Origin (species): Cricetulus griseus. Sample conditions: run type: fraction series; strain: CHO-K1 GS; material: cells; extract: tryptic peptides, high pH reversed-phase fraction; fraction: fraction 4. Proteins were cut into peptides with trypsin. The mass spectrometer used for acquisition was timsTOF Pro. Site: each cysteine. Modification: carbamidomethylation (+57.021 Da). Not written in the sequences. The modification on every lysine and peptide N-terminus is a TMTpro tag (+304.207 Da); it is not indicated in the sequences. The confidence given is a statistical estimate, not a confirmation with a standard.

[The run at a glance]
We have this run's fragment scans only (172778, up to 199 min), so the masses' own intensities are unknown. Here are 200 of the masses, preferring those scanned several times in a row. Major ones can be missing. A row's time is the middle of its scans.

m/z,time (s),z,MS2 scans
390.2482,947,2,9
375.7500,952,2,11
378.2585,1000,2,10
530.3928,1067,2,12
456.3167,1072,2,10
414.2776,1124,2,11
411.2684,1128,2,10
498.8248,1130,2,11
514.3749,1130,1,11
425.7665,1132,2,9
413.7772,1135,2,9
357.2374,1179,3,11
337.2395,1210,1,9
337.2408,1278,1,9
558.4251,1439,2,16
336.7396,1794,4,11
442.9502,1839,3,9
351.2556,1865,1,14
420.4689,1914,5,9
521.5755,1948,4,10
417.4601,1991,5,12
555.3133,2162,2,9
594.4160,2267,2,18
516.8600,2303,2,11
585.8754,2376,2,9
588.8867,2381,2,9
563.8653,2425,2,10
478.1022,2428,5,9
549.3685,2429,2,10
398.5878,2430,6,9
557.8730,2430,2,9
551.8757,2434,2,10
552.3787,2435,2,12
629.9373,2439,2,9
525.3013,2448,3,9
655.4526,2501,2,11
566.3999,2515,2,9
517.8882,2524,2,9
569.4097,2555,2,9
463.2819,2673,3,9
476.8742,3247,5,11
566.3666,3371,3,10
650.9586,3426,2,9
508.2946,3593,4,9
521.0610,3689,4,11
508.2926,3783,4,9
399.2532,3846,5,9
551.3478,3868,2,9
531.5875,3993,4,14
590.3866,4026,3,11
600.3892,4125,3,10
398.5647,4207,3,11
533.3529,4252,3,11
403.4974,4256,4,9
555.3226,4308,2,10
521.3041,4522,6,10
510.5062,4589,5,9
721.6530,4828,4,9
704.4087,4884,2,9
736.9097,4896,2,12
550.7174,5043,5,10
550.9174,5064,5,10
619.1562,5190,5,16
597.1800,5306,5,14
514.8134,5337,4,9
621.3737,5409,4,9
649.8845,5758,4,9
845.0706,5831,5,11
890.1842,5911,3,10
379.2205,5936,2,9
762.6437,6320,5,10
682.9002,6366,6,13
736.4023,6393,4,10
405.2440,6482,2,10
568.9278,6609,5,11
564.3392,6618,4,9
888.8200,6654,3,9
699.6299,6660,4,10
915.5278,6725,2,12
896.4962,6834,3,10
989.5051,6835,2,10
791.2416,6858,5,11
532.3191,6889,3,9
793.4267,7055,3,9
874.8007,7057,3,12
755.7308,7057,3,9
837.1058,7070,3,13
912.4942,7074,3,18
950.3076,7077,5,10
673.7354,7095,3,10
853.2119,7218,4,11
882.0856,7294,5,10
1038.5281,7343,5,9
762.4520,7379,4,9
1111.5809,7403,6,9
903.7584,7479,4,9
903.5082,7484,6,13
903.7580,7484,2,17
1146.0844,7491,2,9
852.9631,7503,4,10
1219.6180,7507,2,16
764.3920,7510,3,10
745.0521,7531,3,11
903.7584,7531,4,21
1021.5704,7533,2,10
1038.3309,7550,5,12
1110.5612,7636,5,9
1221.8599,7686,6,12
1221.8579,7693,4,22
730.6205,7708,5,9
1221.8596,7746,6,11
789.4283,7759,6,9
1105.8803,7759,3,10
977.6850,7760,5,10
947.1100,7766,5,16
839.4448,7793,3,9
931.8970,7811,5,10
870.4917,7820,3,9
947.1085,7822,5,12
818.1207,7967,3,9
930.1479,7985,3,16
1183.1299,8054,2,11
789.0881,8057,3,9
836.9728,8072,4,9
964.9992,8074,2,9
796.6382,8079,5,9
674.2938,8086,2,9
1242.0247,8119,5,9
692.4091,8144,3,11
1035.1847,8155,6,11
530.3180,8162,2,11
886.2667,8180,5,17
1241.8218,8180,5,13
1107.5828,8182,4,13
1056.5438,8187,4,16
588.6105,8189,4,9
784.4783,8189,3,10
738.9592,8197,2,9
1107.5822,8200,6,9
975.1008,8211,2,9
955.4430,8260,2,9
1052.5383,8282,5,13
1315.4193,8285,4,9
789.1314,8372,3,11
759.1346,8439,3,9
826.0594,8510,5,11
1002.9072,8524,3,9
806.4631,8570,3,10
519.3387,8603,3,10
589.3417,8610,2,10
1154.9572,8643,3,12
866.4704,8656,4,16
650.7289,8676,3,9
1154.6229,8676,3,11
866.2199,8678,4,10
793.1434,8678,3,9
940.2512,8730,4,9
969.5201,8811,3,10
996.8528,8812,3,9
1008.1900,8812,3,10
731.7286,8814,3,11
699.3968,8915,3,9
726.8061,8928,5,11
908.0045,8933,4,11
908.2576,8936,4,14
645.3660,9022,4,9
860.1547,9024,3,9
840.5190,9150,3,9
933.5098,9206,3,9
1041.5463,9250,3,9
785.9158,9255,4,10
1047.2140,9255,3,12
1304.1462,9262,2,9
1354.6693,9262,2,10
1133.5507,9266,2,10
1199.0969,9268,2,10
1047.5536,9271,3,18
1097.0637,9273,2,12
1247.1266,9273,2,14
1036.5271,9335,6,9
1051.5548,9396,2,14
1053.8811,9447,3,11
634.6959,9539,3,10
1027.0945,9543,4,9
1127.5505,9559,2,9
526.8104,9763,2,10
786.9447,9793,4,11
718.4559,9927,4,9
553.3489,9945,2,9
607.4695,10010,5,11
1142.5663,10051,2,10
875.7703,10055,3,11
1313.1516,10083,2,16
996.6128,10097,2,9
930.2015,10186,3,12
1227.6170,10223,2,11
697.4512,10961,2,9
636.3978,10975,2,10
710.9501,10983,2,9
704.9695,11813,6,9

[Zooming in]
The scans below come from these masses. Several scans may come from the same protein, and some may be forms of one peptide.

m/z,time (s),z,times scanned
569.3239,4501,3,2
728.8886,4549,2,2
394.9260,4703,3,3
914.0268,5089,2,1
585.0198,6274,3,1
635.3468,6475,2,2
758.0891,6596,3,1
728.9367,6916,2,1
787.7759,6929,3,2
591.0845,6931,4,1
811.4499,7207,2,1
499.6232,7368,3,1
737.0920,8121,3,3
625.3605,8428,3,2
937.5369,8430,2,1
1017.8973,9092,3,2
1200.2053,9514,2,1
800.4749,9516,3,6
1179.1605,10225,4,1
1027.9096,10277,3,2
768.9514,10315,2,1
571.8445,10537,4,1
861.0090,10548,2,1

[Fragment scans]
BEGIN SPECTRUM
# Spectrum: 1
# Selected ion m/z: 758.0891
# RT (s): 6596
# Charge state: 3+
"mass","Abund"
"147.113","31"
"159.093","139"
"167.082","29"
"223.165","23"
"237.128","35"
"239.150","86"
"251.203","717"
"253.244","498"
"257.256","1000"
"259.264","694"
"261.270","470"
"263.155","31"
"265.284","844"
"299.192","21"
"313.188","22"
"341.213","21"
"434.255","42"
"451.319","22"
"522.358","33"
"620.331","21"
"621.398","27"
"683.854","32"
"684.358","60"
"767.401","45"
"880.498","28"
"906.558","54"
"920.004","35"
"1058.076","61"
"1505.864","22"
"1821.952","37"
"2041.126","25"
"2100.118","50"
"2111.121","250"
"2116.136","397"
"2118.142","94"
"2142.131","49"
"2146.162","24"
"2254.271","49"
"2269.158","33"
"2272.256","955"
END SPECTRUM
Proposed peptides:
  EWFLGASRDPSTVAK - probable
Assignments: Imm-W 159.09; b1 434.26; y1 451.32; y2 522.36; b2 620.33; b9^2+ 683.85; b3 767.40; b4 880.50; y6 906.56; y14^2+ 920.00; y12 1505.86; b14 1821.95; p 2272.26

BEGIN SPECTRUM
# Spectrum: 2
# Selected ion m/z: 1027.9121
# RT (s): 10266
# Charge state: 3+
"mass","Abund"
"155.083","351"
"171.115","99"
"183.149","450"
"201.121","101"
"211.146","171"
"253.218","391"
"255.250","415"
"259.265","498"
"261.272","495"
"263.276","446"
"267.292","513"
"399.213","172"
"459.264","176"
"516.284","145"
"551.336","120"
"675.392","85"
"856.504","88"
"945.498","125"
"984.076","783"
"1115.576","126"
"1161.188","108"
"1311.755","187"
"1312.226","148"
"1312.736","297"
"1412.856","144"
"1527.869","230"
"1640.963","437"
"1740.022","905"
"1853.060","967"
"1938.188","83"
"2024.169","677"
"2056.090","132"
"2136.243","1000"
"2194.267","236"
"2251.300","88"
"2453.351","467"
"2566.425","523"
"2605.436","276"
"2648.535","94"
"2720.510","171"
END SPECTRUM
Proposed peptides:
  GYSGKPITDIVNIGIGGSDLGPLMV - secure
Assignments: internal GP 155.08; internal PI-CO 183.15; internal PI 211.15; y4 459.26; y5 516.28; b5^2+ 551.34; b13^2+ 984.08; y12 1115.58; b21^2+ 1312.23; b21^2+ isotope 1312.74; b8 1412.86; b9 1527.87; b10 1640.96; b11 1740.02; b14 2024.17; b16 2194.27; b17 2251.30; b19 2453.35; b20 2566.43; b21-H2O 2605.44; b22 2720.51

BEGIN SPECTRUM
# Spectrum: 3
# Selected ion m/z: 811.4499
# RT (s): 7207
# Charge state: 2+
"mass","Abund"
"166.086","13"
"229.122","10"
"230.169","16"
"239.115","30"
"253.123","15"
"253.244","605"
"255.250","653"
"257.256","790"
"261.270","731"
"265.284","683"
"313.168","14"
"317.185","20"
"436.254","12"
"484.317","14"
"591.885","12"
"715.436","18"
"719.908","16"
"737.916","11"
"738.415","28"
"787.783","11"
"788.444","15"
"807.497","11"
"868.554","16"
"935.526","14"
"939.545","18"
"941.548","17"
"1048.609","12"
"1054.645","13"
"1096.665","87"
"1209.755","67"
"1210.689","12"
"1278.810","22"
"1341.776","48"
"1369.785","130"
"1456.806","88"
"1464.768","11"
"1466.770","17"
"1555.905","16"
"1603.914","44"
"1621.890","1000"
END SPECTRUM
Proposed peptides:
  MKVELCSF - probable
Assignments: y1 166.09; y2 253.12; b1 436.25; b7-H2O^2+ 719.91; b2 868.55; b4 1096.67; b5 1209.76; b6 1369.79; b7 1456.81; p 1621.89

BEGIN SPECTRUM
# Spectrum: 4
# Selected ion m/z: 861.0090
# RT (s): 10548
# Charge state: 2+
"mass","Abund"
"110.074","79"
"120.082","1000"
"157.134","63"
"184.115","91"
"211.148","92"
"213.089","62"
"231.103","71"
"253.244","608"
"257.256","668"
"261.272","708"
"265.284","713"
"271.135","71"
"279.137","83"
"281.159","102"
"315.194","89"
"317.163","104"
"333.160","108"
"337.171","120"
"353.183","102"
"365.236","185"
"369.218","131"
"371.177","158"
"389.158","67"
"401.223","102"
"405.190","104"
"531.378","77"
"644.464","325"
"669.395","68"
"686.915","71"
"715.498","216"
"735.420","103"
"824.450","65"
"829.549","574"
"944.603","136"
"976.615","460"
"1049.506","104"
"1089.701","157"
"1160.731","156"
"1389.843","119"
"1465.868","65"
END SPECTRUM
Proposed peptides:
  ILLANFLAQTEAL - secure
Assignments: Imm-F 120.08; b2 531.38; b3 644.46; b4 715.50; b5 829.55; b6 976.62; b7 1089.70; b8 1160.73; b10 1389.84

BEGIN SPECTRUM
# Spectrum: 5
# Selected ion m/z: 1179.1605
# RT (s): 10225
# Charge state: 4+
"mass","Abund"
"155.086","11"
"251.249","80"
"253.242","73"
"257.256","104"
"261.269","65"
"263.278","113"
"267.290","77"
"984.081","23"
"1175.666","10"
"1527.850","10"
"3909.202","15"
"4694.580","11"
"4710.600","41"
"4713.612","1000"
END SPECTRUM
Proposed peptides:
  GYSGKPITDIVNIGIGGSDLGPLMVTEALKPYASGGPR - uncertain
Assignments: b13^2+ 984.08; b9 1527.85; p 4713.61

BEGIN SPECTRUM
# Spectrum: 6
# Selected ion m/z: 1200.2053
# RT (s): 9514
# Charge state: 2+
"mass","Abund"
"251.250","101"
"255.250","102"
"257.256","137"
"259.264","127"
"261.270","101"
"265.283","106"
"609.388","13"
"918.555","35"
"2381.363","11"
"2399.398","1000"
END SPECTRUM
Proposed peptides:
  TLANLTPESSLFIVASK - uncertain
Assignments: y3 609.39; b6 918.56; p 2399.40

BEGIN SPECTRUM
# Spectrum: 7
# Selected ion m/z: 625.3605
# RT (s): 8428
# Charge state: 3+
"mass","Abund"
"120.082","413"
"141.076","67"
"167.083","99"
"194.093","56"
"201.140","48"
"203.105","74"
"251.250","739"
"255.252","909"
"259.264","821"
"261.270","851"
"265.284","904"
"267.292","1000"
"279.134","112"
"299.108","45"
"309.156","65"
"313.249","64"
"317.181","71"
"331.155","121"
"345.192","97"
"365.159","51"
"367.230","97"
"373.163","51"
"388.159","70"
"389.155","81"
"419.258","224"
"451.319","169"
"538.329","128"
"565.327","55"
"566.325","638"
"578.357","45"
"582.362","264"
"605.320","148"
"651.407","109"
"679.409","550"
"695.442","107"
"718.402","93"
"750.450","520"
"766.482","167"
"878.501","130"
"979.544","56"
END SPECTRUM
Proposed peptides:
  NFLAQTEALMK - secure
Assignments: Imm-F 120.08; b1 419.26; y1 451.32; a2 538.33; y2-NH3 565.33; b2 566.33; y2 582.36; a3 651.41; b3 679.41; y3 695.44; b4 750.45; y4 766.48; b5 878.50; b6 979.54

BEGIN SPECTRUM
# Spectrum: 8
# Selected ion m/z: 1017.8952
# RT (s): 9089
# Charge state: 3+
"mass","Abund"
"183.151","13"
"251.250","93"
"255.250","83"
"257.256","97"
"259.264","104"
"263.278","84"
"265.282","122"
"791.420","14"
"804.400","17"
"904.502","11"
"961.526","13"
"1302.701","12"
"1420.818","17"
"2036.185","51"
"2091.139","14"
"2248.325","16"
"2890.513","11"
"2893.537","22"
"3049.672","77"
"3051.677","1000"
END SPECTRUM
Proposed peptides:
  GIGGSDLGPLMVTEALKPYASGGPR - probable
Assignments: b6 791.42; y8 804.40; b7 904.50; b8 961.53; b11 1302.70; y11 1420.82; y17 2091.14; p 3051.68

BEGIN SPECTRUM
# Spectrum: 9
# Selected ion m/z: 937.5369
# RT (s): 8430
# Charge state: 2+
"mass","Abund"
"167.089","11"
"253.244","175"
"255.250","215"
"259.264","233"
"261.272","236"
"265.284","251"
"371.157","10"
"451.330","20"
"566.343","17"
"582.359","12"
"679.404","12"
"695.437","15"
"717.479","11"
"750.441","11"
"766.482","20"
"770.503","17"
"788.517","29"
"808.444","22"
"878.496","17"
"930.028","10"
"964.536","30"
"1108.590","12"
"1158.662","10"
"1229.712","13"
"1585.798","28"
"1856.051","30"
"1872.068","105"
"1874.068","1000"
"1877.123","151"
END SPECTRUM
The same neutral mass as scan 7, at another charge and at about the same time. Shared peaks include that scan's b3, b4, b5, y2, y3 and y4.
Proposed peptides:
  NFLAQTEALMK - probable
Assignments: y2 582.36; b3 679.40; y3 695.44; b4 750.44; y4 766.48; b5 878.50; b7 1108.59

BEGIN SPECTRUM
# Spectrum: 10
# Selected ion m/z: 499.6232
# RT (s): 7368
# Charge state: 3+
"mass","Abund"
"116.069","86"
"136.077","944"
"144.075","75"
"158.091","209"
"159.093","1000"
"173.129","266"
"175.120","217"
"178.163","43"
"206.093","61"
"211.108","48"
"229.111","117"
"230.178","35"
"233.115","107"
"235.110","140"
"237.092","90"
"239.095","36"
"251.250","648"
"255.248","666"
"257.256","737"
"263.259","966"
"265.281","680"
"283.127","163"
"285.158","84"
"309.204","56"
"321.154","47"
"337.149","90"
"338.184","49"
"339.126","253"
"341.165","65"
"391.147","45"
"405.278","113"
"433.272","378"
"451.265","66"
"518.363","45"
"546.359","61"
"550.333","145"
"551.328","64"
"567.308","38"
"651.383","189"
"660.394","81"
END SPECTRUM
Proposed peptides:
  QINWTVLYR - secure
Assignments: Imm-Y 136.08; y1-NH3 158.09; Imm-W 159.09; y1 175.12; y2-NH3 321.15; y2 338.18; a1 405.28; b1 433.27; y3 451.27; a2 518.36; b2 546.36; y4 550.33; y5 651.38; b3 660.39

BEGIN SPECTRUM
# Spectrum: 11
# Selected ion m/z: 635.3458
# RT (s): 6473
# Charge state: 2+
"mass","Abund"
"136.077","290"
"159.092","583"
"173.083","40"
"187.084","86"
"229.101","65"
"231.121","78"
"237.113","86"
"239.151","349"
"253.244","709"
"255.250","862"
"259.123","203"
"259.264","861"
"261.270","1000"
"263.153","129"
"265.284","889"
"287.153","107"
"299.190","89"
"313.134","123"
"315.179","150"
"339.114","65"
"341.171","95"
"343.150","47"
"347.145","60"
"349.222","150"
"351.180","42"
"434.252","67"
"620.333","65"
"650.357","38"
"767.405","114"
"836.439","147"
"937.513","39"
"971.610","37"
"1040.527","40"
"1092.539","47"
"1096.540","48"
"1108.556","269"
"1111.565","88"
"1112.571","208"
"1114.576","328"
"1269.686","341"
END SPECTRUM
Compared with scan 1, this peptide measures about 1002.57 Da lighter. Recurring here: scan 1's b1, b2 and b3.
Proposed peptides:
  EWFLGASR - probable
Assignments: Imm-W 159.09; y3-H2O 315.18; b1 434.25; b2 620.33; y6 650.36; b3 767.41; y7 836.44; b5 937.51; p 1269.69

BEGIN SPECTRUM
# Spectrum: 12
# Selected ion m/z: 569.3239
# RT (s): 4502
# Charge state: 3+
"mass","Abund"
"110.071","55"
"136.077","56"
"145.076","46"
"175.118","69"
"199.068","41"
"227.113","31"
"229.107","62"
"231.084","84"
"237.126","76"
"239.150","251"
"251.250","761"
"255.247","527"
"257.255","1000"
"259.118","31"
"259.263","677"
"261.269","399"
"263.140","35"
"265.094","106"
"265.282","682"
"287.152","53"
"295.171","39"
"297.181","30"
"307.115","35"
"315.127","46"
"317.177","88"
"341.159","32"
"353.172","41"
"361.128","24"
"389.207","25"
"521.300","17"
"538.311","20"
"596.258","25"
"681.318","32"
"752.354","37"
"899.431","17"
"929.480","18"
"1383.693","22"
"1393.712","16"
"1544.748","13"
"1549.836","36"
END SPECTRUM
Proposed peptides:
  CESAFLSKR - probable
Assignments: y1 175.12; b3 681.32; b4 752.35; b5 899.43

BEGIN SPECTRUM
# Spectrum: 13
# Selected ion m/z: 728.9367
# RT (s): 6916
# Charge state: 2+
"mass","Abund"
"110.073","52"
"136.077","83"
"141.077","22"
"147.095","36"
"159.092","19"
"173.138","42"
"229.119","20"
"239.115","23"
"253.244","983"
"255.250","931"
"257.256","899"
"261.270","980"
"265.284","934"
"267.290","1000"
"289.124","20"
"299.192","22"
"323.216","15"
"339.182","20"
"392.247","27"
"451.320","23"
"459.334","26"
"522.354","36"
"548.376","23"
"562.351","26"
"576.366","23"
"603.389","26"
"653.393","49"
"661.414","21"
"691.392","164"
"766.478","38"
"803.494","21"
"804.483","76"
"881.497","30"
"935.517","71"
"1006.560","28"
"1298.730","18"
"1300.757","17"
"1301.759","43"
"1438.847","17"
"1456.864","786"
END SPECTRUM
Proposed peptides:
  SLADIMAK - probable
Assignments: b1 392.25; y1 451.32; y2 522.35; a3 548.38; b3 576.37; y3 653.39; b4 691.39; y4 766.48; b5 804.48; y5 881.50; b6 935.52; b7 1006.56; p 1456.86

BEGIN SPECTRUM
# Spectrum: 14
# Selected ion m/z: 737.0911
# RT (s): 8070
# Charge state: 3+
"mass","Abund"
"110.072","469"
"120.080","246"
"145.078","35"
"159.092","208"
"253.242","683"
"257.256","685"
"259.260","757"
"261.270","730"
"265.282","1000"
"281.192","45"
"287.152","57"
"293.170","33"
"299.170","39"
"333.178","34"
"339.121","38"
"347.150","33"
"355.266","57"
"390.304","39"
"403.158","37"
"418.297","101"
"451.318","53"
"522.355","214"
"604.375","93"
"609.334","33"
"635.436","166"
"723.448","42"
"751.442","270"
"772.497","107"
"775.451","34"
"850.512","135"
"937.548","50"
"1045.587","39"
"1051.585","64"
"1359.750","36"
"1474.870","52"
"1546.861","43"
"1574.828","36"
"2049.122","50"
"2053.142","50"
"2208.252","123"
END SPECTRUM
Proposed peptides:
  IWFVSNIDGTHIAK - secure
Assignments: Imm-H 110.07; Imm-F 120.08; Imm-W 159.09; a1 390.30; b1 418.30; y1 451.32; y2 522.36; b2 604.38; y3 635.44; a3 723.45; b3 751.44; y4 772.50; b4 850.51; b5 937.55; y7 1045.59; b6 1051.59; y10 1359.75; b11 1574.83

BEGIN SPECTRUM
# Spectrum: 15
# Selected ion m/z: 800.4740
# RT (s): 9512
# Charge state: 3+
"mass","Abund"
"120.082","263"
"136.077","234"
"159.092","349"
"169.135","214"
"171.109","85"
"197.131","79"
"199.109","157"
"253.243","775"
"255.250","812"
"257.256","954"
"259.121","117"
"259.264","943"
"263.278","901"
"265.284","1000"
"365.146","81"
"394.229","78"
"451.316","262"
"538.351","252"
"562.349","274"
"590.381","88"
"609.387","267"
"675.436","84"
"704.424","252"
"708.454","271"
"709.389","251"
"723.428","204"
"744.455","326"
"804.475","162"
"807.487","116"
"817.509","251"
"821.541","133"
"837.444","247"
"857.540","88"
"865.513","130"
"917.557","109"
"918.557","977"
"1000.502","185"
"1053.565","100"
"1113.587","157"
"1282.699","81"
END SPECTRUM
Proposed peptides:
  TLANLTPESSLFIVASK - secure
Assignments: Imm-F 120.08; y1 451.32; y2 538.35; b3 590.38; y3 609.39; b4 704.42; y4 708.45; b5 817.51; y5 821.54; b6 918.56

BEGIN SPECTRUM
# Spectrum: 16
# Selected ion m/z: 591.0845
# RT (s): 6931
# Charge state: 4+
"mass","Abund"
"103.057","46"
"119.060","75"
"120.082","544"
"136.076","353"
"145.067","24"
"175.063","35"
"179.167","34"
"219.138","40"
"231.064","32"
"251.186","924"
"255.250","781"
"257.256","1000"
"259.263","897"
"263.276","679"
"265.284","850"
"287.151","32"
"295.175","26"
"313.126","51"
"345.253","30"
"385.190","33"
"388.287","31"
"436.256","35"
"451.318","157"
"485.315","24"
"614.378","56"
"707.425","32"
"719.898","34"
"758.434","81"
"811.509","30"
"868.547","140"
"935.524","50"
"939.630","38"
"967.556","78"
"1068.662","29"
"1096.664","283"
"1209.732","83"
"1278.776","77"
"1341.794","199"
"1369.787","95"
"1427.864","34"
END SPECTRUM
Against scan 3, this peptide measures about 739.42 Da heavier. Shared peaks include that scan's b1, b2, b4, b5 and b6.
Proposed peptides:
  MKVELCSFSGYK - secure
Assignments: Imm-F 120.08; Imm-Y 136.08; b1 436.26; y1 451.32; y2 614.38; b7-H2O^2+ 719.90; y4 758.43; b2 868.55; a3 939.63; a4 1068.66; b4 1096.66; b5 1209.73; b6 1369.79

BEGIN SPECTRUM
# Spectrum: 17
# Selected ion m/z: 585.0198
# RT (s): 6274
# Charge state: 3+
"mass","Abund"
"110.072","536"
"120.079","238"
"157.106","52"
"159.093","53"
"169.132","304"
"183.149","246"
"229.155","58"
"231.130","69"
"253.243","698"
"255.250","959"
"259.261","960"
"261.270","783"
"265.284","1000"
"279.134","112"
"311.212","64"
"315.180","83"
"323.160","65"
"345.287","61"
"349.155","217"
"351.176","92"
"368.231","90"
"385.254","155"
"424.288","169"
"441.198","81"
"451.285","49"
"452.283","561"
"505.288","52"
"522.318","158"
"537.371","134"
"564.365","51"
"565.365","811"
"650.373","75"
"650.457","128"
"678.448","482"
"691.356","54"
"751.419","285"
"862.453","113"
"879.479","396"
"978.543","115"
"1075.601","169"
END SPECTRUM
Proposed peptides:
  FLIPVQTQHPIR - secure
Assignments: Imm-H 110.07; Imm-F 120.08; y3-NH3 368.23; y3 385.25; a1 424.29; b1 452.28; y4-NH3 505.29; y4 522.32; a2 537.37; b2 565.37; y5 650.37; a3 650.46; b3 678.45; internal PVQTQH 691.36; y6 751.42; y7-NH3 862.45; y7 879.48; y8 978.54; y9 1075.60

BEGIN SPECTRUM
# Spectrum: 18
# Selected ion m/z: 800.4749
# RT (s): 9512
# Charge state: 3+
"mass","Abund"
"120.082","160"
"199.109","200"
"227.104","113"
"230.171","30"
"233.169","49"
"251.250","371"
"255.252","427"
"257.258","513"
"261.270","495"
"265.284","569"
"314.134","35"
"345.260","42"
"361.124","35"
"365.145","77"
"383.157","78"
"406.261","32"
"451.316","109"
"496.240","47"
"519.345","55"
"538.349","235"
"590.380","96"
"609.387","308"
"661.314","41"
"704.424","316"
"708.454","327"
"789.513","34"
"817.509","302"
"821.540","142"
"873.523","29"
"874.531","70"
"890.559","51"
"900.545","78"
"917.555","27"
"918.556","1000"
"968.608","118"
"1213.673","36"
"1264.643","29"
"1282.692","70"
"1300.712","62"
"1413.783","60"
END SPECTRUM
The same precursor as scan 15 and at about the same time. The peaks in common include that scan's b4, b5, b6, y1, y2, y3, y4 and y5.
Proposed peptides:
  TLANLTPESSLFIVASK - secure
Assignments: Imm-F 120.08; internal TP 199.11; internal PE 227.10; internal PES 314.13; b1 406.26; y1 451.32; b2 519.35; y2 538.35; b3 590.38; y3 609.39; internal PESSLF 661.31; b4 704.42; y4 708.45; a5 789.51; b5 817.51; y5 821.54; a6 890.56; b6-H2O 900.55; b6 918.56; y6 968.61; b9-H2O 1213.67; b10-H2O 1300.71; b11-H2O 1413.78

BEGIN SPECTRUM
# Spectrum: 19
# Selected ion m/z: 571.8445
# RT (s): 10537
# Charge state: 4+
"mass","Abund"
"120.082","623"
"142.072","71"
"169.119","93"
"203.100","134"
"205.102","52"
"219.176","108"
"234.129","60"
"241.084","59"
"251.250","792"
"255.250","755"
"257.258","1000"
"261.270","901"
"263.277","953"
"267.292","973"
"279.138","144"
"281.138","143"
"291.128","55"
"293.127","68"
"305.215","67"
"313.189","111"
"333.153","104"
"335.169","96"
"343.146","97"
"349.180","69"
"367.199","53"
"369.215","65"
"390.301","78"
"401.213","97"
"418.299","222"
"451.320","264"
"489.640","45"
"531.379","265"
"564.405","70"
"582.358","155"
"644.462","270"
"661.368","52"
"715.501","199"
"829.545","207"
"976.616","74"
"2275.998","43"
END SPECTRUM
Relative to scan 7, this peptide measures about 410.29 Da heavier. Recurring here: scan 7's y1 and y2. Shifted by that mass: scan 7's b1 to 829.55 (b5 here), b2 to 976.62 (b6 here).
Proposed peptides:
  ILLANFLAQTEALMK - secure
Assignments: Imm-F 120.08; tag ion 305.22; internal ANF 333.15; a1 390.30; b1 418.30; y1 451.32; b2 531.38; y2 582.36; b3 644.46; b4 715.50; b5 829.55; b6 976.62

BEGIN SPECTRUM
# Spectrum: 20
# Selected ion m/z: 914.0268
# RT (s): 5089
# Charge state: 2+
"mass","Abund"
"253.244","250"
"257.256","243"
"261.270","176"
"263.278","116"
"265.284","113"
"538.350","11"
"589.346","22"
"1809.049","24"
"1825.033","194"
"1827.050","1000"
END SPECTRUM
Proposed peptides:
  HFIALSTNTSK - uncertain
Assignments: y2 538.35; b2 589.35; p 1827.05

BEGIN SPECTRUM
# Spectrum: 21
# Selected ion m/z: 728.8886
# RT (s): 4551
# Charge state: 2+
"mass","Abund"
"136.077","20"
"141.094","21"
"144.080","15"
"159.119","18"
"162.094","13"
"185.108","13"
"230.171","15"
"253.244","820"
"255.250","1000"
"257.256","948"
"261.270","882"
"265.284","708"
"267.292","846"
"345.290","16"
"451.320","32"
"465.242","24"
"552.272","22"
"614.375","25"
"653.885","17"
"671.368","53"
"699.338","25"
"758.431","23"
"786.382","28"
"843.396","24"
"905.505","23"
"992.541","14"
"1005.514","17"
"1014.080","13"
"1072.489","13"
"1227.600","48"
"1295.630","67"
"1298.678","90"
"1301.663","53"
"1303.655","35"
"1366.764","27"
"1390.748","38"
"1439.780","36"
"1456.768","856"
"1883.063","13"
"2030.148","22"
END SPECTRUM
Compared with scan 16, this peptide measures about 904.55 Da lighter. Shared peaks include that scan's y1, y2 and y4. Moved by the same mass: scan 16's b6 to 465.24 (b1 here).
Proposed peptides:
  CSFSGYK - probable
Assignments: Imm-Y 136.08; y1 451.32; b1 465.24; b2 552.27; y2 614.38; b3 699.34; y4 758.43; b4 786.38; b5 843.40; y5 905.51; y6 992.54; p 1456.77

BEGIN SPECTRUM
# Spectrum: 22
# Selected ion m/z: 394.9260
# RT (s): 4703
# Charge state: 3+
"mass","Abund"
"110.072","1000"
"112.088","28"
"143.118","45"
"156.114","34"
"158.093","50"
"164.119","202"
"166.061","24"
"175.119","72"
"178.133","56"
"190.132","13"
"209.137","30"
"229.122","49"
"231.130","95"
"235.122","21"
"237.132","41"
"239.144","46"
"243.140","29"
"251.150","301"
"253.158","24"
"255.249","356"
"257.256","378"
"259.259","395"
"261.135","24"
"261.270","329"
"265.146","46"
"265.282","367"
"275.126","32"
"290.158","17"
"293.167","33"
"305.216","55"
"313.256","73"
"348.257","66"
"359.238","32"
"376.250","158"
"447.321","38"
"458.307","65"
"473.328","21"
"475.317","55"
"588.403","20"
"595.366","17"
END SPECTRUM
Proposed peptides:
  AVLHVALR - secure
Assignments: Imm-H 110.07; Imm-R-NH3 112.09; y1-NH3 158.09; y1 175.12; tag ion 305.22; a1 348.26; y3 359.24; b1 376.25; a2 447.32; y4 458.31; b2 475.32; b3 588.40; y5 595.37

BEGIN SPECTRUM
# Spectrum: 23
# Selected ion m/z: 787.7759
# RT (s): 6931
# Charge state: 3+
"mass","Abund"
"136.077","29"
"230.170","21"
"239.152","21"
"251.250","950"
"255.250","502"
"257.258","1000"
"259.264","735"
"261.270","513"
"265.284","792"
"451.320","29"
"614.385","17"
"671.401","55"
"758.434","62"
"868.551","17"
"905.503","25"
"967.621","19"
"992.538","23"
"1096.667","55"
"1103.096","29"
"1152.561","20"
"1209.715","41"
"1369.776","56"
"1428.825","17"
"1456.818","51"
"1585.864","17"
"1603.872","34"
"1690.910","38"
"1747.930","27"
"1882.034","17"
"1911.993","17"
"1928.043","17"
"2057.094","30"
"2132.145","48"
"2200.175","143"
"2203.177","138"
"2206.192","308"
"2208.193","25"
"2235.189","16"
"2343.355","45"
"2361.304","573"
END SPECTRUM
The same neutral mass as scan 16, in a different charge state and at about the same time. Recurring here: scan 16's b2, b4, b6, y1, y2 and y4.
Proposed peptides:
  MKVELCSFSGYK - probable
Assignments: Imm-Y 136.08; y1 451.32; y2 614.39; y3 671.40; y4 758.43; b2 868.55; y5 905.50; b3 967.62; y6 992.54; b4 1096.67; y7 1152.56; b6 1369.78; b7 1456.82; b8-H2O 1585.86; b8 1603.87; b9 1690.91; b10 1747.93; p 2361.30

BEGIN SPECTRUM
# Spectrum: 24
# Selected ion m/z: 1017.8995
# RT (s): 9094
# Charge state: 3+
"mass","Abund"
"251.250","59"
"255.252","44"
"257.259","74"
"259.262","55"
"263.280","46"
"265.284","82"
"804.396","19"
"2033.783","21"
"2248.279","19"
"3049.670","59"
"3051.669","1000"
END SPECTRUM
Proposed peptides:
  GIGGSDLGPLMVTEALKPYASGGPR - uncertain
Assignments: y8 804.40; b17 2248.28; p 3051.67

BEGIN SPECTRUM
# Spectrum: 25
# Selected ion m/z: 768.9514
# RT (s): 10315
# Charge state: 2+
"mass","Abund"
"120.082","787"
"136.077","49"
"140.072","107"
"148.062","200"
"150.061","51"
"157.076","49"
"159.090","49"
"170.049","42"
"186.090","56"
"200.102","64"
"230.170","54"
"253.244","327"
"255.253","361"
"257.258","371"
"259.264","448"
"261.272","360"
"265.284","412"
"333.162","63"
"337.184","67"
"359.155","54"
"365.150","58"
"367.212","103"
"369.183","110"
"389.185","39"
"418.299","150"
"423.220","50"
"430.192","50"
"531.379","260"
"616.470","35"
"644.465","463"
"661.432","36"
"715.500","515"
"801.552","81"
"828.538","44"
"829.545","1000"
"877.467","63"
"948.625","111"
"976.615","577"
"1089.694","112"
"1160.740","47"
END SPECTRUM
Relative to scan 4, the neutral mass is about 184.12 Da lighter. Recurring here: scan 4's b2, b3, b4, b5, b6, b7 and b8.
Proposed peptides:
  ILLANFLAQTE - secure
Assignments: Imm-F 120.08; y1 148.06; internal AQ 200.10; y3-H2O 359.16; b1 418.30; y4-H2O 430.19; b2 531.38; a3 616.47; b3 644.47; b4 715.50; a5 801.55; b5 829.55; b6 976.62; b7 1089.69; b8 1160.74

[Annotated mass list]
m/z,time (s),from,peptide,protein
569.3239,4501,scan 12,CESAFLSKR,Rpl24
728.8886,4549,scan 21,CSFSGYK,Rpl24
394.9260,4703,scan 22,AVLHVALR,GPI
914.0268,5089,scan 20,HFIALSTNTSK (uncertain),"GPI, if the peptide is right"
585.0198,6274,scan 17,FLIPVQTQHPIR,GPI
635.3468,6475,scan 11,EWFLGASR,GPI
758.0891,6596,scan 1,EWFLGASRDPSTVAK,GPI
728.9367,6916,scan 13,SLADIMAK,Rpl24
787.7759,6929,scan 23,MKVELCSFSGYK,Rpl24
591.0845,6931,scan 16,MKVELCSFSGYK,Rpl24
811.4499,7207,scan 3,MKVELCSF,Rpl24
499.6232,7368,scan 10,QINWTVLYR,Rpl24
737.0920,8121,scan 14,IWFVSNIDGTHIAK,GPI
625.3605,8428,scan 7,NFLAQTEALMK,GPI
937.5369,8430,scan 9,NFLAQTEALMK,GPI
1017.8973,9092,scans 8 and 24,GIGGSDLGPLMVTEALKPYASGGPR,GPI
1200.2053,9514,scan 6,TLANLTPESSLFIVASK (uncertain),"GPI, if the peptide is right"
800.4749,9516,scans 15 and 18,TLANLTPESSLFIVASK,GPI
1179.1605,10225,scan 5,GYSGKPITDIVNIGIGGSDLGPLMVTEALKPYASGGPR (uncertain),"GPI, if the peptide is right"
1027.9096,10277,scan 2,GYSGKPITDIVNIGIGGSDLGPLMV,GPI
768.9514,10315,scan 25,ILLANFLAQTE,GPI
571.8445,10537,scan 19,ILLANFLAQTEALMK,GPI
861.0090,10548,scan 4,ILLANFLAQTEAL,GPI

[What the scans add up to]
- Scans 1, 2, 4, 7, 8, 9, 11, 14, 15, 17, 18, 19, 22 and 25: 12 peptides of Glucose-6-phosphate isomerase (GPI, P50309). These scans cover residues 97-104, 143-211, 227-241, 406-417 and 424-438 of its 558 residues. Scans 5, 6, 20 and 24 may belong here too.
- Scans 3, 10, 12, 13, 16, 21 and 23: 6 peptides of Large ribosomal subunit protein eL24 (Rpl24, A0A8C2M7D0). These scans cover residues 1-12, 36-44, 48-56 and 86-93 of its 157 residues.